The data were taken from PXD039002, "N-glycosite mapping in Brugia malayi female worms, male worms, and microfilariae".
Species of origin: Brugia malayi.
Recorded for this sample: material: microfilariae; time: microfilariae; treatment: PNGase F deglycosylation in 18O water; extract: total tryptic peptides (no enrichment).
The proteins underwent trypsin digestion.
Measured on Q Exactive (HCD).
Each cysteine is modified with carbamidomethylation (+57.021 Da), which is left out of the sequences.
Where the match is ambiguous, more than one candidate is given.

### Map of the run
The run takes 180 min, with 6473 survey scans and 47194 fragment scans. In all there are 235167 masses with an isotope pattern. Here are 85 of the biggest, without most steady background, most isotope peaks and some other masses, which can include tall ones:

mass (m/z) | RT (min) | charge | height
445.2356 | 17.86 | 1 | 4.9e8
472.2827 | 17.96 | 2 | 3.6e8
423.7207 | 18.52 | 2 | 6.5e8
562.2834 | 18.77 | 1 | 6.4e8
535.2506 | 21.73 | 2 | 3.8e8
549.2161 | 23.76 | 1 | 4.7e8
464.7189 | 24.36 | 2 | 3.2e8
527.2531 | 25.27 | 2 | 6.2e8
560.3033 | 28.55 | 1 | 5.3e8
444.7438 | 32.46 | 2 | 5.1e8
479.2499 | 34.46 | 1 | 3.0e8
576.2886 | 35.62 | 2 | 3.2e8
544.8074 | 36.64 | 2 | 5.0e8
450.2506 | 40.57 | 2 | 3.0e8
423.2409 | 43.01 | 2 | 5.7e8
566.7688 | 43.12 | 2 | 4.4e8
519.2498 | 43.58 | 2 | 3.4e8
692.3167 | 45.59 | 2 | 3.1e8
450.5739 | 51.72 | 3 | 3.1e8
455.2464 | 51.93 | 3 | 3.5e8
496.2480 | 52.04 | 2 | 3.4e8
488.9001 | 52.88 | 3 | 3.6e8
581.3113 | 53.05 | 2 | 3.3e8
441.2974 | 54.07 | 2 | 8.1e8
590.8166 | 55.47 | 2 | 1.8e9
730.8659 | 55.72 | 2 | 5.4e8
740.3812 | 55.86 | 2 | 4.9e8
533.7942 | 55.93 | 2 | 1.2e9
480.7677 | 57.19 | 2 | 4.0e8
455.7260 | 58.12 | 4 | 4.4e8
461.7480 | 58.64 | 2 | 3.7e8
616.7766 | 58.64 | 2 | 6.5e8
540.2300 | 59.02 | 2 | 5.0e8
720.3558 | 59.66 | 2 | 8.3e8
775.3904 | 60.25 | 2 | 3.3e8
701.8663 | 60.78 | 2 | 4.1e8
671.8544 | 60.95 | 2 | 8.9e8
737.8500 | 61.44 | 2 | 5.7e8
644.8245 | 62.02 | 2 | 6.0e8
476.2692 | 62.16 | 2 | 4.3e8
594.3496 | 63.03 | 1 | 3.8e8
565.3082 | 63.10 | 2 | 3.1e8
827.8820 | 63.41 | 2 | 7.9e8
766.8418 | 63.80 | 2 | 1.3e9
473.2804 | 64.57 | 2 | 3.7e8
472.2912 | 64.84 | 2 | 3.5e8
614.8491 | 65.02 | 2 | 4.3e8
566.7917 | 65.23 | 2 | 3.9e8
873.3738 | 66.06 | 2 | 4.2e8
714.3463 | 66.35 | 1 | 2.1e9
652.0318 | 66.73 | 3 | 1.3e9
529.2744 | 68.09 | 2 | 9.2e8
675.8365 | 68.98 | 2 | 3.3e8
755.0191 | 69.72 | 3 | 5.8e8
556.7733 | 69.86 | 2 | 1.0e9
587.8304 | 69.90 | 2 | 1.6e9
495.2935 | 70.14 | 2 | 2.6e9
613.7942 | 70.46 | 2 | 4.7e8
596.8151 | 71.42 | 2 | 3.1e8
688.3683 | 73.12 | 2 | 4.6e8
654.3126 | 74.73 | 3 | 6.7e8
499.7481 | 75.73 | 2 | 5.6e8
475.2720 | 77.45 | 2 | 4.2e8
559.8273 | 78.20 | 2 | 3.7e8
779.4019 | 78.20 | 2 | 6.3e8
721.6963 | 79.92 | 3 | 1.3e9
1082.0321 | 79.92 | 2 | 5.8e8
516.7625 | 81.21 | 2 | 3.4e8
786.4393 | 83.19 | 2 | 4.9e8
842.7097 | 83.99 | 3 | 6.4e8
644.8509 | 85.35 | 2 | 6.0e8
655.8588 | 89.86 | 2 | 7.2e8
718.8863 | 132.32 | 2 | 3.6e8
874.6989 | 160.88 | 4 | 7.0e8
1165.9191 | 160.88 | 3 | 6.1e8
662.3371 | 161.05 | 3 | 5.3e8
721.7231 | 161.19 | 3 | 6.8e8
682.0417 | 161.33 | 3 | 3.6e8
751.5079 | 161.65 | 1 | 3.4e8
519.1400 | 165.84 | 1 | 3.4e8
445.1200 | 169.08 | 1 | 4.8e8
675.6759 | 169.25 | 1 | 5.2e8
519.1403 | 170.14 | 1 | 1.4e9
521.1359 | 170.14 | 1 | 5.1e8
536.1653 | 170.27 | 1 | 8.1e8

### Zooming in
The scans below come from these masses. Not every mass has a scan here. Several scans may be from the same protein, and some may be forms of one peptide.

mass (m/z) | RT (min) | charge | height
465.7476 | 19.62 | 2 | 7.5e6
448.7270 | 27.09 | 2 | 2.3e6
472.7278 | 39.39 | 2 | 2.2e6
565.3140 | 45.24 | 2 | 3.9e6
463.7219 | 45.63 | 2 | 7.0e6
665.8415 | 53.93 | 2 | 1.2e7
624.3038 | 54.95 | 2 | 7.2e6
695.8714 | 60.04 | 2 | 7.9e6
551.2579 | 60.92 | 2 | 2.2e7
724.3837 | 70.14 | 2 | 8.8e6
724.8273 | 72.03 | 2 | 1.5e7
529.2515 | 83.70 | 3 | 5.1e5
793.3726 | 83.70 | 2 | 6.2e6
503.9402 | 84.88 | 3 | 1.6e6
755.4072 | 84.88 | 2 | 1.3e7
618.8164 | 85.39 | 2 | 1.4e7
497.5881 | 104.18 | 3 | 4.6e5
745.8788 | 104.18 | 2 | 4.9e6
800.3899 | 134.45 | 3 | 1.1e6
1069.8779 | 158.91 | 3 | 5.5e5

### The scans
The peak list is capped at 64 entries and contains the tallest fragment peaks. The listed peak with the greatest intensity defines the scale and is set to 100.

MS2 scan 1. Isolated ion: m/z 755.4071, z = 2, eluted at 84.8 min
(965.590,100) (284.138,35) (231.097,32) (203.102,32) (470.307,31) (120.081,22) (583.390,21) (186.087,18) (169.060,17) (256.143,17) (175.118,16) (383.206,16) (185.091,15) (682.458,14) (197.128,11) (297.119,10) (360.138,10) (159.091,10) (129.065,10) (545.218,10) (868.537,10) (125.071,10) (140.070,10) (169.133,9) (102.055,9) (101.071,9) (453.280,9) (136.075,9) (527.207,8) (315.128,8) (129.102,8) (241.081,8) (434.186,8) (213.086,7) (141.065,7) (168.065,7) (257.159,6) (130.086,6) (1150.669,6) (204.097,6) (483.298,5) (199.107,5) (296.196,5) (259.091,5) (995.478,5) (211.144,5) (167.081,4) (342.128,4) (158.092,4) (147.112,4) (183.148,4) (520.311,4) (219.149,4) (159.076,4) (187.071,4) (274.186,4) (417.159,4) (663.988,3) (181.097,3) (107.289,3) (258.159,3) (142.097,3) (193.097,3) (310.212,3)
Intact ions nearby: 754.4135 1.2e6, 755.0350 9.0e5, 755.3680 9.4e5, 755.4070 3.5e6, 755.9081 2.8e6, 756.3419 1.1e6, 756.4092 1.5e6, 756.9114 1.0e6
Sequence: TEEGQPWVLPVVR
Assignment confidence: almost certain
Fragment annotation:
(965.590,100)[y8] (284.138,35)[internal PW] (231.097,32)[b2] (203.102,32)[a2] (470.307,31)[y4] (120.081,22)[unknown] (583.390,21)[y5] (186.087,18)[internal GQ] (169.060,17)[internal EG-H2O] (256.143,17)[internal PW-CO] (175.118,16)[y1] (383.206,16)[internal PWV] (185.091,15)[unknown] (682.458,14)[y6] (197.128,11)[internal PV] (297.119,10)[internal EGQ-H2O] (360.138,10)[b3] (159.091,10)[Imm-W] (129.065,10)[unknown] (545.218,10)[b5] (868.537,10)[y7] (125.071,10)[unknown] (140.070,10)[unknown] (169.133,9)[internal PV-CO] (102.055,9)[Imm-E] (101.071,9)[Imm-Q] (453.280,9)[y4-NH3] (136.075,9)[unknown] (527.207,8)[b5-H2O] (315.128,8)[internal EGQ] (129.102,8)[unknown] (241.081,8)[internal EE-H2O] (434.186,8)[unknown] (213.086,7)[b2-H2O] (141.065,7)[unknown] (168.065,7)[unknown] (257.159,6)[y2-NH3] (130.086,6)[unknown] (1150.669,6)[y10] (204.097,6)[unknown] (483.298,5)[y8^2] (199.107,5)[unknown] (296.196,5)[internal PVV] (259.091,5)[internal EE] (995.478,5)[unknown] (211.144,5)[internal LP] (167.081,4)[unknown] (342.128,4)[b3-H2O] (158.092,4)[y1-NH3] (147.112,4)[unknown] (183.148,4)[internal LP-CO] (520.311,4)[unknown] (219.149,4)[unknown] (159.076,4)[internal EG-CO] (187.071,4)[internal EG] (274.186,4)[y2] (417.159,4)[b4] (663.988,3)[unknown] (181.097,3)[unknown] (107.289,3)[unknown] (258.159,3)[unknown] (142.097,3)[unknown] (193.097,3)[unknown] (310.212,3)[internal VLP]

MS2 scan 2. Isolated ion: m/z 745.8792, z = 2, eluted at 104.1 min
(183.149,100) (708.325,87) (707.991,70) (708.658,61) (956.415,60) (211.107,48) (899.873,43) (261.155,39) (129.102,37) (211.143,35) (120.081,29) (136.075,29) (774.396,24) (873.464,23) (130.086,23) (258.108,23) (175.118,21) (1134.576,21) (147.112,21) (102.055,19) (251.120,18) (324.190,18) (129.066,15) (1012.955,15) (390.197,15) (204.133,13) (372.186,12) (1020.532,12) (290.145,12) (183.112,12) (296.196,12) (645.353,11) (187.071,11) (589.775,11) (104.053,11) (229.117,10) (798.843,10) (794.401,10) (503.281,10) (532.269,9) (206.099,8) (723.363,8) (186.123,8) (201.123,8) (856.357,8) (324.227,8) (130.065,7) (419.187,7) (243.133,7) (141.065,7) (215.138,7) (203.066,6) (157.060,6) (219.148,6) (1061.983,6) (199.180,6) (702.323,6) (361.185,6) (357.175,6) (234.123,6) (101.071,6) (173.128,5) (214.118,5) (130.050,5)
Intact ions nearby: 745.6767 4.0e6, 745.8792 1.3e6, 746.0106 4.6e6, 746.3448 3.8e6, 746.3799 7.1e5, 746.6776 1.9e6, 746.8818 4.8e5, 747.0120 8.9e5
Sequence: AGEVNFVELLEDR
Assignment confidence: almost certain
Fragment annotation:
(183.149,100)[unknown] (708.325,87)[unknown] (707.991,70)[unknown] (708.658,61)[unknown] (956.415,60)[unknown] (211.107,48)[unknown] (899.873,43)[unknown] (261.155,39)[unknown] (129.102,37)[unknown] (211.143,35)[unknown] (120.081,29)[Imm-F] (136.075,29)[unknown] (774.396,24)[y6] (873.464,23)[y7] (130.086,23)[unknown] (258.108,23)[b3] (175.118,21)[y1] (1134.576,21)[y9] (147.112,21)[unknown] (102.055,19)[Imm-E] (251.120,18)[unknown] (324.190,18)[unknown] (129.066,15)[b2] (1012.955,15)[unknown] (390.197,15)[unknown] (204.133,13)[unknown] (372.186,12)[unknown] (1020.532,12)[y8] (290.145,12)[y2] (183.112,12)[unknown] (296.196,12)[unknown] (645.353,11)[y5] (187.071,11)[unknown] (589.775,11)[unknown] (104.053,11)[unknown] (229.117,10)[unknown] (798.843,10)[unknown] (794.401,10)[unknown] (503.281,10)[unknown] (532.269,9)[y4] (206.099,8)[unknown] (723.363,8)[unknown] (186.123,8)[unknown] (201.123,8)[unknown] (856.357,8)[unknown] (324.227,8)[unknown] (130.065,7)[unknown] (419.187,7)[y3] (243.133,7)[unknown] (141.065,7)[unknown] (215.138,7)[unknown] (203.066,6)[unknown] (157.060,6)[unknown] (219.148,6)[unknown] (1061.983,6)[unknown] (199.180,6)[unknown] (702.323,6)[unknown] (361.185,6)[unknown] (357.175,6)[b4] (234.123,6)[unknown] (101.071,6)[a2] (173.128,5)[unknown] (214.118,5)[unknown] (130.050,5)[unknown]

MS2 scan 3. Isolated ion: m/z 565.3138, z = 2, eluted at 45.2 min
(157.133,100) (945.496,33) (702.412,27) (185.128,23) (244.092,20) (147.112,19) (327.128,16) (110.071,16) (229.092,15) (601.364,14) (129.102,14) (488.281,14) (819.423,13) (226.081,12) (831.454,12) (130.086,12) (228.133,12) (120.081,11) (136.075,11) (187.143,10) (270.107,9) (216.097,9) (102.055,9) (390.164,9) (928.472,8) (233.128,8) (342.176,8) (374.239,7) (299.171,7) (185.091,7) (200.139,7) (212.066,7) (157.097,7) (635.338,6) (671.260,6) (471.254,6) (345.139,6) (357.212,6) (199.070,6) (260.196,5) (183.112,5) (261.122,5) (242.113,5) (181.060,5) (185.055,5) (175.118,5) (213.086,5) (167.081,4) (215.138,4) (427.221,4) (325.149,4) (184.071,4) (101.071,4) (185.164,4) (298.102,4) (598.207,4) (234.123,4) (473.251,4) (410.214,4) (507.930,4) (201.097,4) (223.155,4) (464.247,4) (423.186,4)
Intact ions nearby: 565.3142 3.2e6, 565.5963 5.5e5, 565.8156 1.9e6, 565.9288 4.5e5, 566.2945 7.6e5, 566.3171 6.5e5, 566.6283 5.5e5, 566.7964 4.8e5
Sequence: AINETINNIK
Assignment confidence: almost certain
Fragment annotation:
(157.133,100)[a2] (945.496,33)[y8] (702.412,27)[y6] (185.128,23)[b2] (244.092,20)[internal NE] (147.112,19)[y1] (327.128,16)[internal NET-H2O] (110.071,16)[unknown] (229.092,15)[internal NN] (601.364,14)[y5] (129.102,14)[y1-H2O] (488.281,14)[y4] (819.423,13)[unknown] (226.081,12)[internal NE-H2O] (831.454,12)[y7] (130.086,12)[y1-NH3] (228.133,12)[internal IN] (120.081,11)[unknown] (136.075,11)[unknown] (187.143,10)[internal TI-CO] (270.107,9)[unknown] (216.097,9)[internal NE-CO] (102.055,9)[Imm-E] (390.164,9)[unknown] (928.472,8)[y8-NH3] (233.128,8)[unknown] (342.176,8)[internal INN] (374.239,7)[y3] (299.171,7)[b3] (185.091,7)[unknown] (200.139,7)[internal IN-CO] (212.066,7)[unknown] (157.097,7)[unknown] (635.338,6)[unknown] (671.260,6)[unknown] (471.254,6)[y4-NH3] (345.139,6)[internal NET] (357.212,6)[y3-NH3] (199.070,6)[unknown] (260.196,5)[y2] (183.112,5)[unknown] (261.122,5)[unknown] (242.113,5)[unknown] (181.060,5)[unknown] (185.055,5)[unknown] (175.118,5)[unknown] (213.086,5)[unknown] (167.081,4)[unknown] (215.138,4)[internal TI] (427.221,4)[unknown] (325.149,4)[unknown] (184.071,4)[unknown] (101.071,4)[unknown] (185.164,4)[unknown] (298.102,4)[unknown] (598.207,4)[unknown] (234.123,4)[unknown] (473.251,4)[y8^2] (410.214,4)[unknown] (507.930,4)[unknown] (201.097,4)[internal NN-CO] (223.155,4)[unknown] (464.247,4)[y8-H2O^2] (423.186,4)[unknown]

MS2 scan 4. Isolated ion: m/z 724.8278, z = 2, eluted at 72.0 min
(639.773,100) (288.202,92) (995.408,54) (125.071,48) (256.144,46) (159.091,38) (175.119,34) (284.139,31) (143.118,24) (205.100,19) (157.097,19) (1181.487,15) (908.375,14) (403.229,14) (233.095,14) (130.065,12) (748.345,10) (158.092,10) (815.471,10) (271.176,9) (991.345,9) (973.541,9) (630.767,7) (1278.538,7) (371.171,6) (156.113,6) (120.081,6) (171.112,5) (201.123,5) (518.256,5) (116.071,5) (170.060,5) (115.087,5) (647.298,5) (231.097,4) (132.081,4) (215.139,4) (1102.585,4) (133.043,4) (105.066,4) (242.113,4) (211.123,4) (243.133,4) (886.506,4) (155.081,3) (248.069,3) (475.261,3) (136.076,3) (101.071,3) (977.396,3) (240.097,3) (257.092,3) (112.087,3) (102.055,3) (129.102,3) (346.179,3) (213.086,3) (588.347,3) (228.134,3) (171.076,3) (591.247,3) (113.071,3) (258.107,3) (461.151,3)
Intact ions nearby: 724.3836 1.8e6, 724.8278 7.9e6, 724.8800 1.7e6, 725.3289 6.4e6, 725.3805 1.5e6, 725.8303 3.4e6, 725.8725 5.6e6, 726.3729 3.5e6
Sequence: GLPWSCTEDDLR
Assignment confidence: almost certain
Fragment annotation:
(639.773,100)[y10^2] (288.202,92)[y2] (995.408,54)[y8] (125.071,48)[unknown] (256.144,46)[internal PW-CO] (159.091,38)[Imm-W] (175.119,34)[y1] (284.139,31)[internal PW] (143.118,24)[a2] (205.100,19)[unknown] (157.097,19)[unknown] (1181.487,15)[y9] (908.375,14)[y7] (403.229,14)[y3] (233.095,14)[unknown] (130.065,12)[unknown] (748.345,10)[y6] (158.092,10)[y1-NH3] (815.471,10)[unknown] (271.176,9)[y2-NH3] (991.345,9)[unknown] (973.541,9)[unknown] (630.767,7)[y10-H2O^2] (1278.538,7)[y10] (371.171,6)[internal PWS] (156.113,6)[unknown] (120.081,6)[unknown] (171.112,5)[b2] (201.123,5)[unknown] (518.256,5)[y4] (116.071,5)[unknown] (170.060,5)[unknown] (115.087,5)[unknown] (647.298,5)[y5] (231.097,4)[internal TE] (132.081,4)[unknown] (215.139,4)[unknown] (1102.585,4)[unknown] (133.043,4)[Imm-C(cam)] (105.066,4)[unknown] (242.113,4)[unknown] (211.123,4)[unknown] (243.133,4)[unknown] (886.506,4)[unknown] (155.081,3)[unknown] (248.069,3)[internal SC] (475.261,3)[unknown] (136.076,3)[unknown] (101.071,3)[unknown] (977.396,3)[y8-H2O] (240.097,3)[unknown] (257.092,3)[unknown] (112.087,3)[Imm-R-NH3] (102.055,3)[Imm-E] (129.102,3)[unknown] (346.179,3)[unknown] (213.086,3)[internal TE-H2O] (588.347,3)[unknown] (228.134,3)[unknown] (171.076,3)[unknown] (591.247,3)[y9^2] (113.071,3)[unknown] (258.107,3)[unknown] (461.151,3)[internal TEDD]

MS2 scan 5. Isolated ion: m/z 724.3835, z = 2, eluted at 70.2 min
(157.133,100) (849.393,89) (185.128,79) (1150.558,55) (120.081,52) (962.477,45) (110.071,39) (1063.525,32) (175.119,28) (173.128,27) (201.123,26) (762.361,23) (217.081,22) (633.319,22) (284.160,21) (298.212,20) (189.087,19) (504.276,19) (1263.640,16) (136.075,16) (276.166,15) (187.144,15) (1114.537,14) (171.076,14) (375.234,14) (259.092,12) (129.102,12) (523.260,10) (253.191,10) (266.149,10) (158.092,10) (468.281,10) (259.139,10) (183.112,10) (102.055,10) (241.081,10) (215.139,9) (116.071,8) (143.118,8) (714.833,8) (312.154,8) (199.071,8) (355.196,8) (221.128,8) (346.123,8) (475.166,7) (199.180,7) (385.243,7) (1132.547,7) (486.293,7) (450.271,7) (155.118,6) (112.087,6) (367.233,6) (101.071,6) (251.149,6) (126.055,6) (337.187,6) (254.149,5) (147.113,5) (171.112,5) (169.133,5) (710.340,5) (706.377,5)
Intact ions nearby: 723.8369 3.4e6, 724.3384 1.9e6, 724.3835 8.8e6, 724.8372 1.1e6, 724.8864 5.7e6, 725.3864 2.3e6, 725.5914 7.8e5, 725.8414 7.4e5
Sequence: ALLSTLSEEEVTR
Assignment confidence: almost certain
Fragment annotation:
(157.133,100)[a2] (849.393,89)[y7] (185.128,79)[b2] (1150.558,55)[y10] (120.081,52)[unknown] (962.477,45)[y8] (110.071,39)[unknown] (1063.525,32)[y9] (175.119,28)[y1] (173.128,27)[internal LS-CO] (201.123,26)[internal LS] (762.361,23)[y6] (217.081,22)[internal SE] (633.319,22)[y5] (284.160,21)[unknown] (298.212,20)[b3] (189.087,19)[internal ST] (504.276,19)[y4] (1263.640,16)[y11] (136.075,16)[unknown] (276.166,15)[y2] (187.144,15)[internal TL-CO] (1114.537,14)[unknown] (171.076,14)[internal ST-H2O] (375.234,14)[y3] (259.092,12)[internal EE] (129.102,12)[unknown] (523.260,10)[y9-H2O^2] (253.191,10)[unknown] (266.149,10)[unknown] (158.092,10)[y1-NH3] (468.281,10)[b5-H2O] (259.139,10)[y2-NH3] (183.112,10)[internal LS-H2O] (102.055,10)[Imm-E] (241.081,10)[internal EE-H2O] (215.139,9)[internal TL] (116.071,8)[unknown] (143.118,8)[unknown] (714.833,8)[unknown] (312.154,8)[unknown] (199.071,8)[internal SE-H2O] (355.196,8)[unknown] (221.128,8)[unknown] (346.123,8)[internal SEE] (475.166,7)[internal SEEE] (199.180,7)[unknown] (385.243,7)[b4] (1132.547,7)[y10-H2O] (486.293,7)[b5] (450.271,7)[unknown] (155.118,6)[unknown] (112.087,6)[Imm-R-NH3] (367.233,6)[b4-H2O] (101.071,6)[unknown] (251.149,6)[unknown] (126.055,6)[unknown] (337.187,6)[unknown] (254.149,5)[unknown] (147.113,5)[unknown] (171.112,5)[unknown] (169.133,5)[unknown] (710.340,5)[unknown] (706.377,5)[unknown]

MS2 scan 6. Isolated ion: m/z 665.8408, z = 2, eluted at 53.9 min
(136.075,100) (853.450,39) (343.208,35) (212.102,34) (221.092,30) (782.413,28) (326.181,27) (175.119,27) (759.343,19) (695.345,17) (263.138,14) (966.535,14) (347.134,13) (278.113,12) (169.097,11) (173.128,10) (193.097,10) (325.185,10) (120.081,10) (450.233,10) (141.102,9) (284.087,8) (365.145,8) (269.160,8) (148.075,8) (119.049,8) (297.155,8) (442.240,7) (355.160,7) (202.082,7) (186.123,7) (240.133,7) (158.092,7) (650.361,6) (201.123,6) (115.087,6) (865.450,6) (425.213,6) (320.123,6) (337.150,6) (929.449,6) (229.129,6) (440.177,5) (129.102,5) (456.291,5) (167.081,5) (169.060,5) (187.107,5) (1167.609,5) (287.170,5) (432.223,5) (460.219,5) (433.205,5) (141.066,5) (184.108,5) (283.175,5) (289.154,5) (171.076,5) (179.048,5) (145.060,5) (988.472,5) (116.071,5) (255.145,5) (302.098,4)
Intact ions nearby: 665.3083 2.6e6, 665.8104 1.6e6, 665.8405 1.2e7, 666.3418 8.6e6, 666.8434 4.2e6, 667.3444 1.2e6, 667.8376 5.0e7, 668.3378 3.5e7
Sequence: YGGSLADPNLPAR
Assignment confidence: almost certain
Fragment annotation:
(136.075,100)[Imm-Y] (853.450,39)[y8] (343.208,35)[y3] (212.102,34)[internal PN] (221.092,30)[b2] (782.413,28)[y7] (326.181,27)[y3-NH3] (175.119,27)[y1] (759.343,19)[unknown] (695.345,17)[unknown] (263.138,14)[unknown] (966.535,14)[y9] (347.134,13)[b4-H2O] (278.113,12)[b3] (169.097,11)[internal PA] (173.128,10)[internal SL-CO] (193.097,10)[a2] (325.185,10)[internal PNL] (120.081,10)[unknown] (450.233,10)[unknown] (141.102,9)[internal PA-CO] (284.087,8)[unknown] (365.145,8)[b4] (269.160,8)[unknown] (148.075,8)[unknown] (119.049,8)[unknown] (297.155,8)[unknown] (442.240,7)[unknown] (355.160,7)[unknown] (202.082,7)[internal GGS] (186.123,7)[unknown] (240.133,7)[unknown] (158.092,7)[y1-NH3] (650.361,6)[y6-NH3] (201.123,6)[internal SL] (115.087,6)[unknown] (865.450,6)[unknown] (425.213,6)[unknown] (320.123,6)[unknown] (337.150,6)[a4] (929.449,6)[unknown] (229.129,6)[y2-NH3] (440.177,5)[unknown] (129.102,5)[unknown] (456.291,5)[y4] (167.081,5)[unknown] (169.060,5)[unknown] (187.107,5)[unknown] (1167.609,5)[y12] (287.170,5)[unknown] (432.223,5)[unknown] (460.219,5)[b5-H2O] (433.205,5)[unknown] (141.066,5)[unknown] (184.108,5)[internal PN-CO] (283.175,5)[unknown] (289.154,5)[unknown] (171.076,5)[unknown] (179.048,5)[unknown] (145.060,5)[internal GS] (988.472,5)[b10] (116.071,5)[unknown] (255.145,5)[unknown] (302.098,4)[unknown]

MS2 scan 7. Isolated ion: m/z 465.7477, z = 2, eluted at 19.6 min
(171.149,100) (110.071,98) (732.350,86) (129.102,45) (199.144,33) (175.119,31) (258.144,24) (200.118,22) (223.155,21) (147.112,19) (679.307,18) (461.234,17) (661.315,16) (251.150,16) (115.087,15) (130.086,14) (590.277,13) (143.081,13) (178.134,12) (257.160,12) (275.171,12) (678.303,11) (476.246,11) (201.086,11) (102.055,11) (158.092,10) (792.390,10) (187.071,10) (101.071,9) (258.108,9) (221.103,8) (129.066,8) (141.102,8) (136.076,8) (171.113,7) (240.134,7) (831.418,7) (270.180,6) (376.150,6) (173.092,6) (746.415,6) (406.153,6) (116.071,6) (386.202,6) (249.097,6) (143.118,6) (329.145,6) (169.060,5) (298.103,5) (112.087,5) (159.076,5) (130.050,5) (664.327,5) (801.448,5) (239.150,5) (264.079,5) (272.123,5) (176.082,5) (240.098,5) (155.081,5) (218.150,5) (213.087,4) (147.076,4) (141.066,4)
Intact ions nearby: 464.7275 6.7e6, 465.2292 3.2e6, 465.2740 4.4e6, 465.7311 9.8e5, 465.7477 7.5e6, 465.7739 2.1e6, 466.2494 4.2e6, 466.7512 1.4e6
Sequence: VVAAEGEQK
Assignment confidence: almost certain
Fragment annotation:
(171.149,100)[a2] (110.071,98)[unknown] (732.350,86)[y7] (129.102,45)[y1-H2O] (199.144,33)[b2] (175.119,31)[unknown] (258.144,24)[y2-NH3] (200.118,22)[unknown] (223.155,21)[unknown] (147.112,19)[y1] (679.307,18)[unknown] (461.234,17)[y4] (661.315,16)[y6] (251.150,16)[unknown] (115.087,15)[unknown] (130.086,14)[y1-NH3] (590.277,13)[y5] (143.081,13)[unknown] (178.134,12)[unknown] (257.160,12)[y2-H2O] (275.171,12)[y2] (678.303,11)[unknown] (476.246,11)[unknown] (201.086,11)[unknown] (102.055,11)[Imm-E] (158.092,10)[unknown] (792.390,10)[unknown] (187.071,10)[unknown] (101.071,9)[Imm-Q] (258.108,9)[internal AEG] (221.103,8)[unknown] (129.066,8)[unknown] (141.102,8)[unknown] (136.076,8)[unknown] (171.113,7)[unknown] (240.134,7)[unknown] (831.418,7)[y8] (270.180,6)[b3] (376.150,6)[unknown] (173.092,6)[unknown] (746.415,6)[unknown] (406.153,6)[unknown] (116.071,6)[unknown] (386.202,6)[y3-H2O] (249.097,6)[unknown] (143.118,6)[unknown] (329.145,6)[internal AAEG] (169.060,5)[unknown] (298.103,5)[unknown] (112.087,5)[unknown] (159.076,5)[unknown] (130.050,5)[unknown] (664.327,5)[unknown] (801.448,5)[unknown] (239.150,5)[unknown] (264.079,5)[unknown] (272.123,5)[internal AAE] (176.082,5)[unknown] (240.098,5)[internal AEG-H2O] (155.081,5)[unknown] (218.150,5)[unknown] (213.087,4)[unknown] (147.076,4)[unknown] (141.066,4)[unknown]

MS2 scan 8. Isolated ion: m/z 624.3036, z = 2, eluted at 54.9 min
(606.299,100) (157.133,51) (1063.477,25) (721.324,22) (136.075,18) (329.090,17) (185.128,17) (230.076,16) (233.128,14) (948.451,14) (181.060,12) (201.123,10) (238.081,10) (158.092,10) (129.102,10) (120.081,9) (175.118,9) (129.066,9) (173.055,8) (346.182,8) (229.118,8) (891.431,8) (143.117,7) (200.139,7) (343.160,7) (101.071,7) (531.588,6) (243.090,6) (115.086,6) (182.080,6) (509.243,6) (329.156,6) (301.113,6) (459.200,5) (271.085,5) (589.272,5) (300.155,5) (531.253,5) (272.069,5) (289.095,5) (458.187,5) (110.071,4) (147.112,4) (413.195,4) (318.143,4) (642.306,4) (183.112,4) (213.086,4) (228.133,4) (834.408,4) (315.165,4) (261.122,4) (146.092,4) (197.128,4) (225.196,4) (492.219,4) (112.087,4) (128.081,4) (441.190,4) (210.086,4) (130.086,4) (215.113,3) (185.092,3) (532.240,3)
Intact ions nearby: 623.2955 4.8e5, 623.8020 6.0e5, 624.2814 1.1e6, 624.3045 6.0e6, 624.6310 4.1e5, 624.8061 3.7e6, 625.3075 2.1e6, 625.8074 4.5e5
Sequence: ALDGGLDPYGGGR
Assignment confidence: almost certain
Fragment annotation:
(606.299,100)[y6] (157.133,51)[a2] (1063.477,25)[y11] (721.324,22)[y7] (136.075,18)[Imm-Y] (329.090,17)[unknown] (185.128,17)[b2] (230.076,16)[internal DGG] (233.128,14)[internal PY-CO] (948.451,14)[y10] (181.060,12)[unknown] (201.123,10)[internal LD-CO] (238.081,10)[unknown] (158.092,10)[y1-NH3] (129.102,10)[unknown] (120.081,9)[unknown] (175.118,9)[y1] (129.066,9)[unknown] (173.055,8)[internal DG] (346.182,8)[y4] (229.118,8)[internal LD] (891.431,8)[y9] (143.117,7)[unknown] (200.139,7)[unknown] (343.160,7)[internal LDGG] (101.071,7)[unknown] (531.588,6)[unknown] (243.090,6)[unknown] (115.086,6)[unknown] (182.080,6)[unknown] (509.243,6)[y5] (329.156,6)[y4-NH3] (301.113,6)[unknown] (459.200,5)[unknown] (271.085,5)[unknown] (589.272,5)[y6-NH3] (300.155,5)[b3] (531.253,5)[unknown] (272.069,5)[unknown] (289.095,5)[unknown] (458.187,5)[unknown] (110.071,4)[unknown] (147.112,4)[unknown] (413.195,4)[unknown] (318.143,4)[internal PYG] (642.306,4)[b7] (183.112,4)[unknown] (213.086,4)[internal DP] (228.133,4)[internal GGL] (834.408,4)[y8] (315.165,4)[unknown] (261.122,4)[internal PY] (146.092,4)[unknown] (197.128,4)[unknown] (225.196,4)[unknown] (492.219,4)[y5-NH3] (112.087,4)[Imm-R-NH3] (128.081,4)[unknown] (441.190,4)[unknown] (210.086,4)[unknown] (130.086,4)[unknown] (215.113,3)[y2-NH3] (185.092,3)[internal DP-CO] (532.240,3)[y11^2]

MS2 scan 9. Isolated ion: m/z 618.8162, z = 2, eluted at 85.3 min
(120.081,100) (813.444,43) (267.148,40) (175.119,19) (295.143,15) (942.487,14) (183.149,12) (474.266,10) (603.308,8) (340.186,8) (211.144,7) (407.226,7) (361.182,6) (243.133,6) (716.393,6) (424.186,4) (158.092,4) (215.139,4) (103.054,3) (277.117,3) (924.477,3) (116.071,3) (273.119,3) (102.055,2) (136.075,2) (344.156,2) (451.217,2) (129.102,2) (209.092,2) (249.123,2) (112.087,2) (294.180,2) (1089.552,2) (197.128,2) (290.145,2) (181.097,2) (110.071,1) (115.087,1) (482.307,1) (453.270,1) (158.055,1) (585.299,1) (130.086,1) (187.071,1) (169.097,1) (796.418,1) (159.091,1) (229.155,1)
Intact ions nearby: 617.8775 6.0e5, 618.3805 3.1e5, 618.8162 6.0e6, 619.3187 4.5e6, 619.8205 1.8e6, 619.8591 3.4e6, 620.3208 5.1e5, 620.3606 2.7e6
Sequence: FFEPLEIADR
Assignment confidence: almost certain
Fragment annotation:
(120.081,100)[Imm-F] (813.444,43)[y7] (267.148,40)[a2] (175.119,19)[y1] (295.143,15)[b2] (942.487,14)[y8] (183.149,12)[internal PL-CO] (474.266,10)[y4] (603.308,8)[y5] (340.186,8)[internal EPL] (211.144,7)[internal PL] (407.226,7)[y7^2] (361.182,6)[y3] (243.133,6)[internal LE] (716.393,6)[y6] (424.186,4)[b3] (158.092,4)[y1-NH3] (215.139,4)[internal LE-CO] (103.054,3)[unknown] (277.117,3)[internal FE] (924.477,3)[y8-H2O] (116.071,3)[unknown] (273.119,3)[y2-NH3] (102.055,2)[Imm-E] (136.075,2)[unknown] (344.156,2)[y3-NH3] (451.217,2)[unknown] (129.102,2)[unknown] (209.092,2)[unknown] (249.123,2)[internal FE-CO] (112.087,2)[Imm-R-NH3] (294.180,2)[unknown] (1089.552,2)[y9] (197.128,2)[unknown] (290.145,2)[y2] (181.097,2)[unknown] (110.071,1)[unknown] (115.087,1)[unknown] (482.307,1)[unknown] (453.270,1)[internal PLEI] (158.055,1)[unknown] (585.299,1)[y5-H2O] (130.086,1)[unknown] (187.071,1)[internal AD] (169.097,1)[unknown] (796.418,1)[y7-NH3] (159.091,1)[unknown] (229.155,1)[unknown]

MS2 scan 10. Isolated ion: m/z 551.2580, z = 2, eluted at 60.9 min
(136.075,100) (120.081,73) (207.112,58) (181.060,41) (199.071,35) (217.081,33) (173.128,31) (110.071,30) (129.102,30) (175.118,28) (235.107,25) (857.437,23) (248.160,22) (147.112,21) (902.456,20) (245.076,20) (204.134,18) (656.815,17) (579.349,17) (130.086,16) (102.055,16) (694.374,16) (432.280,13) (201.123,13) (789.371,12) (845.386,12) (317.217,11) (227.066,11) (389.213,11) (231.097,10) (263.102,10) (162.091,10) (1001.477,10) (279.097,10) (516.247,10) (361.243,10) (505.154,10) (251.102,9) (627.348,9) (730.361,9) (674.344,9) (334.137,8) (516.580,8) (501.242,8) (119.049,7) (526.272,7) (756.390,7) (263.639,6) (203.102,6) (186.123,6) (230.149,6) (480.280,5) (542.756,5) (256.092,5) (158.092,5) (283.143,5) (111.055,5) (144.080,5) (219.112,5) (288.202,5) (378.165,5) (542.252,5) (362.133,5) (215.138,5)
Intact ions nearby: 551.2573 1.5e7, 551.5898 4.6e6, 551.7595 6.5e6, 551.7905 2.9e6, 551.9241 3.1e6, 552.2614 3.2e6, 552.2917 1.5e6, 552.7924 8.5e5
Sequence: EDYDFALTK
Assignment confidence: almost certain
Fragment annotation:
(136.075,100)[Imm-Y] (120.081,73)[Imm-F] (207.112,58)[unknown] (181.060,41)[unknown] (199.071,35)[unknown] (217.081,33)[a2] (173.128,31)[unknown] (110.071,30)[unknown] (129.102,30)[y1-H2O] (175.118,28)[unknown] (235.107,25)[internal DF-CO] (857.437,23)[y7] (248.160,22)[y2] (147.112,21)[y1] (902.456,20)[unknown] (245.076,20)[b2] (204.134,18)[unknown] (656.815,17)[unknown] (579.349,17)[y5] (130.086,16)[y1-NH3] (102.055,16)[a1] (694.374,16)[y6] (432.280,13)[y4] (201.123,13)[unknown] (789.371,12)[unknown] (845.386,12)[unknown] (317.217,11)[unknown] (227.066,11)[b2-H2O] (389.213,11)[unknown] (231.097,10)[unknown] (263.102,10)[internal DF] (162.091,10)[unknown] (1001.477,10)[unknown] (279.097,10)[internal DY] (516.247,10)[unknown] (361.243,10)[y3] (505.154,10)[b4-H2O] (251.102,9)[internal DY-CO] (627.348,9)[unknown] (730.361,9)[unknown] (674.344,9)[unknown] (334.137,8)[internal DFA] (516.580,8)[unknown] (501.242,8)[unknown] (119.049,7)[unknown] (526.272,7)[unknown] (756.390,7)[unknown] (263.639,6)[unknown] (203.102,6)[unknown] (186.123,6)[unknown] (230.149,6)[y2-H2O] (480.280,5)[unknown] (542.756,5)[prec-H2O^2 13C] (256.092,5)[unknown] (158.092,5)[unknown] (283.143,5)[unknown] (111.055,5)[unknown] (144.080,5)[unknown] (219.112,5)[internal FA] (288.202,5)[unknown] (378.165,5)[unknown] (542.252,5)[prec-H2O^2] (362.133,5)[unknown] (215.138,5)[internal LT]

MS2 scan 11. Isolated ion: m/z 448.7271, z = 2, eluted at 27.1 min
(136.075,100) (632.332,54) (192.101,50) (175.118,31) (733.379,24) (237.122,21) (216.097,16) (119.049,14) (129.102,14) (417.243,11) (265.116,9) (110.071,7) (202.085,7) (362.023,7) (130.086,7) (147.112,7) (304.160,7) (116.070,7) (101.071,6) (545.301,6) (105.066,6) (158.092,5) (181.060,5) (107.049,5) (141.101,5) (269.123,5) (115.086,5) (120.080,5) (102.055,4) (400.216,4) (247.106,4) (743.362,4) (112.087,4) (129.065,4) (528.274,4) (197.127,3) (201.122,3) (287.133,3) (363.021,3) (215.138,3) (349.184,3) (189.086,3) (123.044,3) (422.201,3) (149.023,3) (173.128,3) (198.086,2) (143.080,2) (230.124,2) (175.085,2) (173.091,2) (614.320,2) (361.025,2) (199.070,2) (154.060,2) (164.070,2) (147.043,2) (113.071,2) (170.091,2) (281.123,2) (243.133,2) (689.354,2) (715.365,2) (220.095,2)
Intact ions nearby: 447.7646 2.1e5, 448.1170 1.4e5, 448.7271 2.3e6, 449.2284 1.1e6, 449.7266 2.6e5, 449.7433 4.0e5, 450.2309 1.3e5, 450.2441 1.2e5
Sequence: YTSQIER
Assignment confidence: almost certain
Fragment annotation:
(136.075,100)[Imm-Y] (632.332,54)[y5] (192.101,50)[unknown] (175.118,31)[y1] (733.379,24)[y6] (237.122,21)[a2] (216.097,16)[internal SQ] (119.049,14)[unknown] (129.102,14)[unknown] (417.243,11)[y3] (265.116,9)[b2] (110.071,7)[unknown] (202.085,7)[unknown] (362.023,7)[unknown] (130.086,7)[unknown] (147.112,7)[unknown] (304.160,7)[y2] (116.070,7)[unknown] (101.071,6)[Imm-Q] (545.301,6)[y4] (105.066,6)[unknown] (158.092,5)[y1-NH3] (181.060,5)[unknown] (107.049,5)[unknown] (141.101,5)[unknown] (269.123,5)[unknown] (115.086,5)[unknown] (120.080,5)[unknown] (102.055,4)[Imm-E] (400.216,4)[y3-NH3] (247.106,4)[b2-H2O] (743.362,4)[unknown] (112.087,4)[Imm-R-NH3] (129.065,4)[unknown] (528.274,4)[y4-NH3] (197.127,3)[unknown] (201.122,3)[unknown] (287.133,3)[y2-NH3] (363.021,3)[unknown] (215.138,3)[internal IE-CO] (349.184,3)[unknown] (189.086,3)[internal TS] (123.044,3)[unknown] (422.201,3)[unknown] (149.023,3)[unknown] (173.128,3)[unknown] (198.086,2)[internal SQ-H2O] (143.080,2)[unknown] (230.124,2)[unknown] (175.085,2)[unknown] (173.091,2)[unknown] (614.320,2)[y5-H2O] (361.025,2)[unknown] (199.070,2)[unknown] (154.060,2)[unknown] (164.070,2)[unknown] (147.043,2)[unknown] (113.071,2)[unknown] (170.091,2)[unknown] (281.123,2)[unknown] (243.133,2)[internal IE] (689.354,2)[unknown] (715.365,2)[y6-H2O] (220.095,2)[unknown]

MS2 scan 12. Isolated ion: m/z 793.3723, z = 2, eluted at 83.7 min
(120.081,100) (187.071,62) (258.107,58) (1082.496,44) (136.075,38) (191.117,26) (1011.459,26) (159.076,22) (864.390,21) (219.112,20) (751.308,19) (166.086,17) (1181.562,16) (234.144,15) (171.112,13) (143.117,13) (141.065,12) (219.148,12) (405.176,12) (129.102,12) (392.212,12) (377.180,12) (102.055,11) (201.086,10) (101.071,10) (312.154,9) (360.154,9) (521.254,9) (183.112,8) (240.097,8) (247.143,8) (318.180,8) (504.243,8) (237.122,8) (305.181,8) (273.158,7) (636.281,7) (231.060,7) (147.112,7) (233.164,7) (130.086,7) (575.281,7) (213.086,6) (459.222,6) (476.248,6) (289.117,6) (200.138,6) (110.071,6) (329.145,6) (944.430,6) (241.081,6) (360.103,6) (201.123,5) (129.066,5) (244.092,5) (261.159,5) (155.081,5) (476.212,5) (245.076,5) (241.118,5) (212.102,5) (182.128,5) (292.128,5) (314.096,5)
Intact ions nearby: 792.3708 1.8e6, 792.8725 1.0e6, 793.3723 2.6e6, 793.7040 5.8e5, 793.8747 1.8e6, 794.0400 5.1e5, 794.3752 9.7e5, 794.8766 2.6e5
Sequence: GEAFVAFIDDESASK
Assignment confidence: almost certain
Fragment annotation:
(120.081,100)[Imm-F] (187.071,62)[b2] (258.107,58)[b3] (1082.496,44)[y10] (136.075,38)[unknown] (191.117,26)[internal AF-CO] (1011.459,26)[y9] (159.076,22)[a2] (864.390,21)[y8] (219.112,20)[internal AF] (751.308,19)[y7] (166.086,17)[unknown] (1181.562,16)[y11] (234.144,15)[y2] (171.112,13)[internal VA] (143.117,13)[internal VA-CO] (141.065,12)[unknown] (219.148,12)[internal FV-CO] (405.176,12)[b4] (129.102,12)[y1-H2O] (392.212,12)[y4] (377.180,12)[a4] (102.055,11)[Imm-E] (201.086,10)[internal EA] (101.071,10)[unknown] (312.154,9)[unknown] (360.154,9)[unknown] (521.254,9)[y5] (183.112,8)[unknown] (240.097,8)[b3-H2O] (247.143,8)[internal FV] (318.180,8)[internal AFV] (504.243,8)[b5] (237.122,8)[unknown] (305.181,8)[y3] (273.158,7)[unknown] (636.281,7)[y6] (231.060,7)[internal DD] (147.112,7)[y1] (233.164,7)[internal FI-CO] (130.086,7)[y1-NH3] (575.281,7)[b6] (213.086,6)[unknown] (459.222,6)[unknown] (476.248,6)[a5] (289.117,6)[unknown] (200.138,6)[unknown] (110.071,6)[unknown] (329.145,6)[unknown] (944.430,6)[unknown] (241.081,6)[unknown] (360.103,6)[internal DDE] (201.123,5)[unknown] (129.066,5)[unknown] (244.092,5)[unknown] (261.159,5)[internal FI] (155.081,5)[unknown] (476.212,5)[unknown] (245.076,5)[internal DE] (241.118,5)[unknown] (212.102,5)[unknown] (182.128,5)[unknown] (292.128,5)[unknown] (314.096,5)[unknown]

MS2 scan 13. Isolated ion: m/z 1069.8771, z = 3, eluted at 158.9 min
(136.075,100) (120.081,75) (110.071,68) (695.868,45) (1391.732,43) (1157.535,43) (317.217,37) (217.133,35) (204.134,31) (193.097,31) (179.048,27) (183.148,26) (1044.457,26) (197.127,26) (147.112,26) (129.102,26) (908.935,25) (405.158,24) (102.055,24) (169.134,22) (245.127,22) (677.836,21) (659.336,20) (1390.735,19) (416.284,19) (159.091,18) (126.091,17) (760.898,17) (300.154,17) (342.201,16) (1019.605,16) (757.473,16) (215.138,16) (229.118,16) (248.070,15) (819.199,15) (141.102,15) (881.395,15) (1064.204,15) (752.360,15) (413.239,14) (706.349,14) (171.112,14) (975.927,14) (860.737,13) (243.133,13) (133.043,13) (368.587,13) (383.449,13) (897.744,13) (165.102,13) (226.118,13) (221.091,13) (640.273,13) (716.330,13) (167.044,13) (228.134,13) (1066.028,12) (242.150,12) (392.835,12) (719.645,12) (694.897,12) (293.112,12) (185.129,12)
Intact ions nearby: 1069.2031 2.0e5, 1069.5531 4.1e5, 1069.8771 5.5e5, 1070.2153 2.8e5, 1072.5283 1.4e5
Sequence: LADDISHEYLPVLGYEPFCSAAVELVLGK selected as M+2
Assignment confidence: highly likely
Fragment annotation:
(136.075,100)[Imm-Y] (120.081,75)[Imm-F] (110.071,68)[Imm-H] (695.868,45)[y13^2] (1391.732,43)[y13 13C] (1157.535,43)[b10] (317.217,37)[y3] (217.133,35)[unknown] (204.134,31)[y2] (193.097,31)[unknown] (179.048,27)[unknown] (183.148,26)[unknown] (1044.457,26)[b9] (197.127,26)[unknown] (147.112,26)[y1] (129.102,26)[y1-H2O] (908.935,25)[unknown] (405.158,24)[internal PFC] (102.055,24)[Imm-E] (169.134,22)[unknown] (245.127,22)[unknown] (677.836,21)[unknown] (659.336,20)[internal PVLGYE] (1390.735,19)[y13] (416.284,19)[y4] (159.091,18)[unknown] (126.091,17)[unknown] (760.898,17)[unknown] (300.154,17)[b3] (342.201,16)[internal VEL] (1019.605,16)[unknown] (757.473,16)[y7] (215.138,16)[unknown] (229.118,16)[unknown] (248.070,15)[unknown] (819.199,15)[unknown] (141.102,15)[unknown] (881.395,15)[b8] (1064.204,15)[unknown] (752.360,15)[b7] (413.239,14)[internal AVEL] (706.349,14)[unknown] (171.112,14)[unknown] (975.927,14)[unknown] (860.737,13)[unknown] (243.133,13)[unknown] (133.043,13)[Imm-C(cam)] (368.587,13)[unknown] (383.449,13)[unknown] (897.744,13)[unknown] (165.102,13)[unknown] (226.118,13)[unknown] (221.091,13)[unknown] (640.273,13)[unknown] (716.330,13)[unknown] (167.044,13)[unknown] (228.134,13)[unknown] (1066.028,12)[unknown] (242.150,12)[internal AAV] (392.835,12)[unknown] (719.645,12)[unknown] (694.897,12)[unknown] (293.112,12)[unknown] (185.129,12)[b2]

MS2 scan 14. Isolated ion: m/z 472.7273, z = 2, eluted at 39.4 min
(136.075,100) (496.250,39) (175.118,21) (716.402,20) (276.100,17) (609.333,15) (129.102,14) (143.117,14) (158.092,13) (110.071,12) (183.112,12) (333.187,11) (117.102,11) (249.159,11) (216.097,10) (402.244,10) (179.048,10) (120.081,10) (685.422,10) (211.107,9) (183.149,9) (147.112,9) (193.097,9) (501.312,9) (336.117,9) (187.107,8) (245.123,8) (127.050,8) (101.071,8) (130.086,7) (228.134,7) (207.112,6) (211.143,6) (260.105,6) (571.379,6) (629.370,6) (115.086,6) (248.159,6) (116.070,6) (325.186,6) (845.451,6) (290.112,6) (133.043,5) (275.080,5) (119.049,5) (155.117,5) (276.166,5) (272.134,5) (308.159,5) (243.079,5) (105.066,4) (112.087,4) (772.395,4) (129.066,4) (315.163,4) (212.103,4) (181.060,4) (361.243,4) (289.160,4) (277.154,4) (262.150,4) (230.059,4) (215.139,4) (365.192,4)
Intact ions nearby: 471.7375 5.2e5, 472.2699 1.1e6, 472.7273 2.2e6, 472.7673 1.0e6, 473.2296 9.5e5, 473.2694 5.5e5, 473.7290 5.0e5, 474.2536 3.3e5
Sequence: GDYLYASR
Assignment confidence: almost certain
Fragment annotation:
(136.075,100)[Imm-Y] (496.250,39)[y4] (175.118,21)[y1] (716.402,20)[unknown] (276.100,17)[unknown] (609.333,15)[y5] (129.102,14)[unknown] (143.117,14)[unknown] (158.092,13)[y1-NH3] (110.071,12)[unknown] (183.112,12)[unknown] (333.187,11)[y3] (117.102,11)[unknown] (249.159,11)[unknown] (216.097,10)[unknown] (402.244,10)[unknown] (179.048,10)[unknown] (120.081,10)[unknown] (685.422,10)[unknown] (211.107,9)[unknown] (183.149,9)[unknown] (147.112,9)[unknown] (193.097,9)[unknown] (501.312,9)[unknown] (336.117,9)[b3] (187.107,8)[unknown] (245.123,8)[y2-NH3] (127.050,8)[unknown] (101.071,8)[unknown] (130.086,7)[unknown] (228.134,7)[unknown] (207.112,6)[unknown] (211.143,6)[unknown] (260.105,6)[unknown] (571.379,6)[unknown] (629.370,6)[unknown] (115.086,6)[unknown] (248.159,6)[unknown] (116.070,6)[unknown] (325.186,6)[unknown] (845.451,6)[unknown] (290.112,6)[unknown] (133.043,5)[unknown] (275.080,5)[unknown] (119.049,5)[unknown] (155.117,5)[unknown] (276.166,5)[unknown] (272.134,5)[unknown] (308.159,5)[unknown] (243.079,5)[unknown] (105.066,4)[unknown] (112.087,4)[Imm-R-NH3] (772.395,4)[y6] (129.066,4)[unknown] (315.163,4)[unknown] (212.103,4)[unknown] (181.060,4)[unknown] (361.243,4)[unknown] (289.160,4)[unknown] (277.154,4)[unknown] (262.150,4)[y2] (230.059,4)[unknown] (215.139,4)[unknown] (365.192,4)[unknown]
Looks chimeric with: AGVSQVLNR [z=2] - b2 129.066, b3 228.134, y2 289.160, b4 315.163, y3 402.244, y4 501.312, y5 629.370, y6 716.402

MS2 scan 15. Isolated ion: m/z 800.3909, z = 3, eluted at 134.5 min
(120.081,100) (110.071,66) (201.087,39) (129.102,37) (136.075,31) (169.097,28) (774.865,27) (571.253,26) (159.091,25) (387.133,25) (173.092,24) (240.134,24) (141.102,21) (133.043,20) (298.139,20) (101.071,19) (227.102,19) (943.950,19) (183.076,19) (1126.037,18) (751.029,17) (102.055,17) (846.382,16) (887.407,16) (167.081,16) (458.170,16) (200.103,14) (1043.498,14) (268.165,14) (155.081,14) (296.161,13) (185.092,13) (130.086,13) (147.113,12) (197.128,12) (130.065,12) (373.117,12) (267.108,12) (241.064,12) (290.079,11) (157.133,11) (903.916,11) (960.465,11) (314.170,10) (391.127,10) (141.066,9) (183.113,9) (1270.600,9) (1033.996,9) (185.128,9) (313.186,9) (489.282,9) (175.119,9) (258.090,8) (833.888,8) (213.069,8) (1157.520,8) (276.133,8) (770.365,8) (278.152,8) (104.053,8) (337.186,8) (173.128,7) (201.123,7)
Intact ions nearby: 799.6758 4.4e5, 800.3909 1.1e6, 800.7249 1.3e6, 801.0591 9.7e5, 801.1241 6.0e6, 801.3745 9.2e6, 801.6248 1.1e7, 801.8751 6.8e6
Sequence: EAIAQLCETILDEGTEHWGVK
Assignment confidence: highly likely
Fragment annotation:
(120.081,100)[unknown] (110.071,66)[Imm-H] (201.087,39)[b2] (129.102,37)[y1-H2O] (136.075,31)[unknown] (169.097,28)[unknown] (774.865,27)[unknown] (571.253,26)[unknown] (159.091,25)[Imm-W] (387.133,25)[unknown] (173.092,24)[a2] (240.134,24)[unknown] (141.102,21)[unknown] (133.043,20)[Imm-C(cam)] (298.139,20)[unknown] (101.071,19)[Imm-Q] (227.102,19)[unknown] (943.950,19)[y16^2] (183.076,19)[b2-H2O] (1126.037,18)[unknown] (751.029,17)[unknown] (102.055,17)[a1] (846.382,16)[unknown] (887.407,16)[y15^2] (167.081,16)[unknown] (458.170,16)[unknown] (200.103,14)[unknown] (1043.498,14)[y18^2] (268.165,14)[unknown] (155.081,14)[unknown] (296.161,13)[b3-H2O] (185.092,13)[unknown] (130.086,13)[y1-NH3] (147.113,12)[y1] (197.128,12)[unknown] (130.065,12)[unknown] (373.117,12)[internal CET-H2O] (267.108,12)[unknown] (241.064,12)[unknown] (290.079,11)[unknown] (157.133,11)[unknown] (903.916,11)[unknown] (960.465,11)[unknown] (314.170,10)[b3] (391.127,10)[internal CET] (141.066,9)[unknown] (183.113,9)[unknown] (1270.600,9)[y11] (1033.996,9)[unknown] (185.128,9)[unknown] (313.186,9)[internal IAQ] (489.282,9)[y4] (175.119,9)[unknown] (258.090,8)[unknown] (833.888,8)[unknown] (213.069,8)[unknown] (1157.520,8)[y10] (276.133,8)[unknown] (770.365,8)[unknown] (278.152,8)[unknown] (104.053,8)[unknown] (337.186,8)[unknown] (173.128,7)[unknown] (201.123,7)[unknown]

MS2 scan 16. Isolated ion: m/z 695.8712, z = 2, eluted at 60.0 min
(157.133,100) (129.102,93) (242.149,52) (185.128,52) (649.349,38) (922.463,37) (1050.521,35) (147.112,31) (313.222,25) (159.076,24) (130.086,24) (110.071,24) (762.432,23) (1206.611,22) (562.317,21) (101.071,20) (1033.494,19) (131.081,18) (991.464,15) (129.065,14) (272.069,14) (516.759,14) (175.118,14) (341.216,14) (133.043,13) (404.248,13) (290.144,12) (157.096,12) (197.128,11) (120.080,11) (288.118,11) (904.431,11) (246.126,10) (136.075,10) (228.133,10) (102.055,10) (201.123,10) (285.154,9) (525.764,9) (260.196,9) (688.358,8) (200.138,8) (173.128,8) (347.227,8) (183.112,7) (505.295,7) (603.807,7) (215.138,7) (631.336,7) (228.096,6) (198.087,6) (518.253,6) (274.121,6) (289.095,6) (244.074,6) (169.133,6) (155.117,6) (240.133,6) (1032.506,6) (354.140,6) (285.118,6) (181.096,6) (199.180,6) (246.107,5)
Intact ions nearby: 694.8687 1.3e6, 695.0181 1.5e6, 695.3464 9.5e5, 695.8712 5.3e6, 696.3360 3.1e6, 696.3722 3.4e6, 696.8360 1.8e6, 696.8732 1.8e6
Sequence: AIGVQCLSGTGSLK
Assignment confidence: almost certain
Fragment annotation:
(157.133,100)[a2] (129.102,93)[y1-H2O] (242.149,52)[b3] (185.128,52)[b2] (649.349,38)[y7] (922.463,37)[y9] (1050.521,35)[y10] (147.112,31)[y1] (313.222,25)[a4] (159.076,24)[internal GT] (130.086,24)[y1-NH3] (110.071,24)[unknown] (762.432,23)[y8] (1206.611,22)[y12] (562.317,21)[y6] (101.071,20)[Imm-Q] (1033.494,19)[y10-NH3] (131.081,18)[internal GT-CO] (991.464,15)[unknown] (129.065,14)[unknown] (272.069,14)[unknown] (516.759,14)[y10-H2O^2] (175.118,14)[unknown] (341.216,14)[b4] (133.043,13)[Imm-C(cam)] (404.248,13)[y4] (290.144,12)[unknown] (157.096,12)[internal GV] (197.128,11)[unknown] (120.080,11)[unknown] (288.118,11)[unknown] (904.431,11)[unknown] (246.126,10)[internal CL-CO] (136.075,10)[unknown] (228.133,10)[internal VQ] (102.055,10)[unknown] (201.123,10)[internal LS] (285.154,9)[internal GVQ] (525.764,9)[y10^2] (260.196,9)[y2] (688.358,8)[unknown] (200.138,8)[internal VQ-CO] (173.128,8)[internal LS-CO] (347.227,8)[y3] (183.112,7)[internal LS-H2O] (505.295,7)[y5] (603.807,7)[y12^2] (215.138,7)[unknown] (631.336,7)[y7-H2O] (228.096,6)[internal SGT-H2O] (198.087,6)[unknown] (518.253,6)[unknown] (274.121,6)[internal CL] (289.095,6)[internal QC] (244.074,6)[unknown] (169.133,6)[unknown] (155.117,6)[unknown] (240.133,6)[unknown] (1032.506,6)[y10-H2O] (354.140,6)[unknown] (285.118,6)[unknown] (181.096,6)[unknown] (199.180,6)[unknown] (246.107,5)[internal SGT]

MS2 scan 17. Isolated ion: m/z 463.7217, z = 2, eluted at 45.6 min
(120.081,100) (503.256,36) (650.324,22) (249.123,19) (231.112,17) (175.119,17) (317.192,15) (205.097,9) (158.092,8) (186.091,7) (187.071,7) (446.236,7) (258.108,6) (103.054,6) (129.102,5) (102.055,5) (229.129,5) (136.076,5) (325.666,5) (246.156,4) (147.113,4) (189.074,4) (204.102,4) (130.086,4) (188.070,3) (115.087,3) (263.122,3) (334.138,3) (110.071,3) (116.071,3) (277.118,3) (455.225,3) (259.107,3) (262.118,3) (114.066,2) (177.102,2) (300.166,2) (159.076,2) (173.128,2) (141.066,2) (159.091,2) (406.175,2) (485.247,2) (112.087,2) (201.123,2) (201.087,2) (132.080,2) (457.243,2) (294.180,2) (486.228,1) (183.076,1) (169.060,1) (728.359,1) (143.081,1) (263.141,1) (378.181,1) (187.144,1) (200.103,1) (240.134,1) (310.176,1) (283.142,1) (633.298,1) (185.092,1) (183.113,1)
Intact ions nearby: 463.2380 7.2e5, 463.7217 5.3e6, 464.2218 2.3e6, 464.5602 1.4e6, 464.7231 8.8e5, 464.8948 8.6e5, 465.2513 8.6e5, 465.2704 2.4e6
Sequence: EFFGEAAR
Assignment confidence: almost certain
Fragment annotation:
(120.081,100)[Imm-F] (503.256,36)[y5] (650.324,22)[y6] (249.123,19)[a2] (231.112,17)[unknown] (175.119,17)[y1] (317.192,15)[y3] (205.097,9)[internal FG] (158.092,8)[y1-NH3] (186.091,7)[unknown] (187.071,7)[internal GE] (446.236,7)[y4] (258.108,6)[internal GEA] (103.054,6)[unknown] (129.102,5)[unknown] (102.055,5)[a1] (229.129,5)[y2-NH3] (136.076,5)[unknown] (325.666,5)[y6^2] (246.156,4)[y2] (147.113,4)[unknown] (189.074,4)[unknown] (204.102,4)[unknown] (130.086,4)[unknown] (188.070,3)[unknown] (115.087,3)[internal AA-CO] (263.122,3)[unknown] (334.138,3)[internal FGE] (110.071,3)[unknown] (116.071,3)[unknown] (277.118,3)[b2] (455.225,3)[unknown] (259.107,3)[b2-H2O] (262.118,3)[unknown] (114.066,2)[unknown] (177.102,2)[internal FG-CO] (300.166,2)[y3-NH3] (159.076,2)[internal GE-CO] (173.128,2)[unknown] (141.066,2)[unknown] (159.091,2)[unknown] (406.175,2)[b3-H2O] (485.247,2)[y5-H2O] (112.087,2)[Imm-R-NH3] (201.123,2)[unknown] (201.087,2)[internal EA] (132.080,2)[unknown] (457.243,2)[unknown] (294.180,2)[unknown] (486.228,1)[y5-NH3] (183.076,1)[internal EA-H2O] (169.060,1)[internal GE-H2O] (728.359,1)[unknown] (143.081,1)[internal AA] (263.141,1)[unknown] (378.181,1)[unknown] (187.144,1)[unknown] (200.103,1)[unknown] (240.134,1)[unknown] (310.176,1)[unknown] (283.142,1)[unknown] (633.298,1)[y6-NH3] (185.092,1)[unknown] (183.113,1)[unknown]

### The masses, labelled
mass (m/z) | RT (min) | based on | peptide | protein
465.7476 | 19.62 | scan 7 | VVAAEGEQK | Bma-unc-1
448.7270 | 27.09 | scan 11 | YTSQIER | Bm2291 (A0A0H5SDM0)
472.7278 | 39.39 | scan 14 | GDYLYASR | Bm2291 (A0A0H5SDM0)
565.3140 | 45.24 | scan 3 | AINETINNIK | Aspartate aminotransferase (Q95VP1)
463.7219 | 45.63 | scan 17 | EFFGEAAR | Bma-hrpf-1
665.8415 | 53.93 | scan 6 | YGGSLADPNLPAR | Bma-hrpf-1
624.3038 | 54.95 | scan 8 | ALDGGLDPYGGGR | Bma-hrpf-1
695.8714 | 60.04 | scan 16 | AIGVQCLSGTGSLK | Aspartate aminotransferase (Q95VP1)
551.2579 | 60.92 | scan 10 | EDYDFALTK | Bma-hrpf-1
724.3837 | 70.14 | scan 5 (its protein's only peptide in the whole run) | ALLSTLSEEEVTR | bma-prp-4 (rests on one peptide)
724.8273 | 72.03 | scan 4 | GLPWSCTEDDLR | Bma-hrpf-1
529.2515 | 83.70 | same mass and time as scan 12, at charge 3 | GEAFVAFIDDESASK | Bma-hrpf-1
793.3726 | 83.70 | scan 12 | GEAFVAFIDDESASK | Bma-hrpf-1
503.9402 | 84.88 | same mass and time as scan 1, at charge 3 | TEEGQPWVLPVVR | Aspartate aminotransferase (Q95VP1)
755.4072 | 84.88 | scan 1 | TEEGQPWVLPVVR | Aspartate aminotransferase (Q95VP1)
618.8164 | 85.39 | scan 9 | FFEPLEIADR | Bma-hrpf-1
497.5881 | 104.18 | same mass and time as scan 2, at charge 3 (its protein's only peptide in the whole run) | AGEVNFVELLEDR | Bma-sup-46 (rests on one peptide)
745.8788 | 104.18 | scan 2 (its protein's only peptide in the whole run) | AGEVNFVELLEDR | Bma-sup-46 (rests on one peptide)
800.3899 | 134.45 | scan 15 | EAIAQLCETILDEGTEHWGVK | Bma-unc-1
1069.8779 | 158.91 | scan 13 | LADDISHEYLPVLGYEPFCSAAVELVLGK selected as M+2 | Aspartate aminotransferase (Q95VP1)

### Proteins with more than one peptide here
- Scans 1, 3, 13 and 16: 4 peptides of Aspartate aminotransferase (Q95VP1). These scans cover residues 41-53, 59-87, 97-110 and 395-404 of its 404 residues.
- Scans 4, 6, 8, 9, 10, 12 and 17: 7 peptides of BMA-HRPF-1 (Bma-hrpf-1, A0A0K0IW20). These scans cover residues 12-31, 58-66, 95-107, 129-138, 153-167 and 194-206 of its 369 residues.
- Scans 7 and 15: 2 peptides of Uncoordinated protein 1, putative (Bma-unc-1, A0A4E9EVP2). These scans cover residues 170-190 and 223-231 of its 286 residues.
- Scans 11 and 14: 2 peptides of Bm2291 (Bm2291, A0A0H5SDM0). These scans cover residues 159-165 and 222-229 of its 248 residues.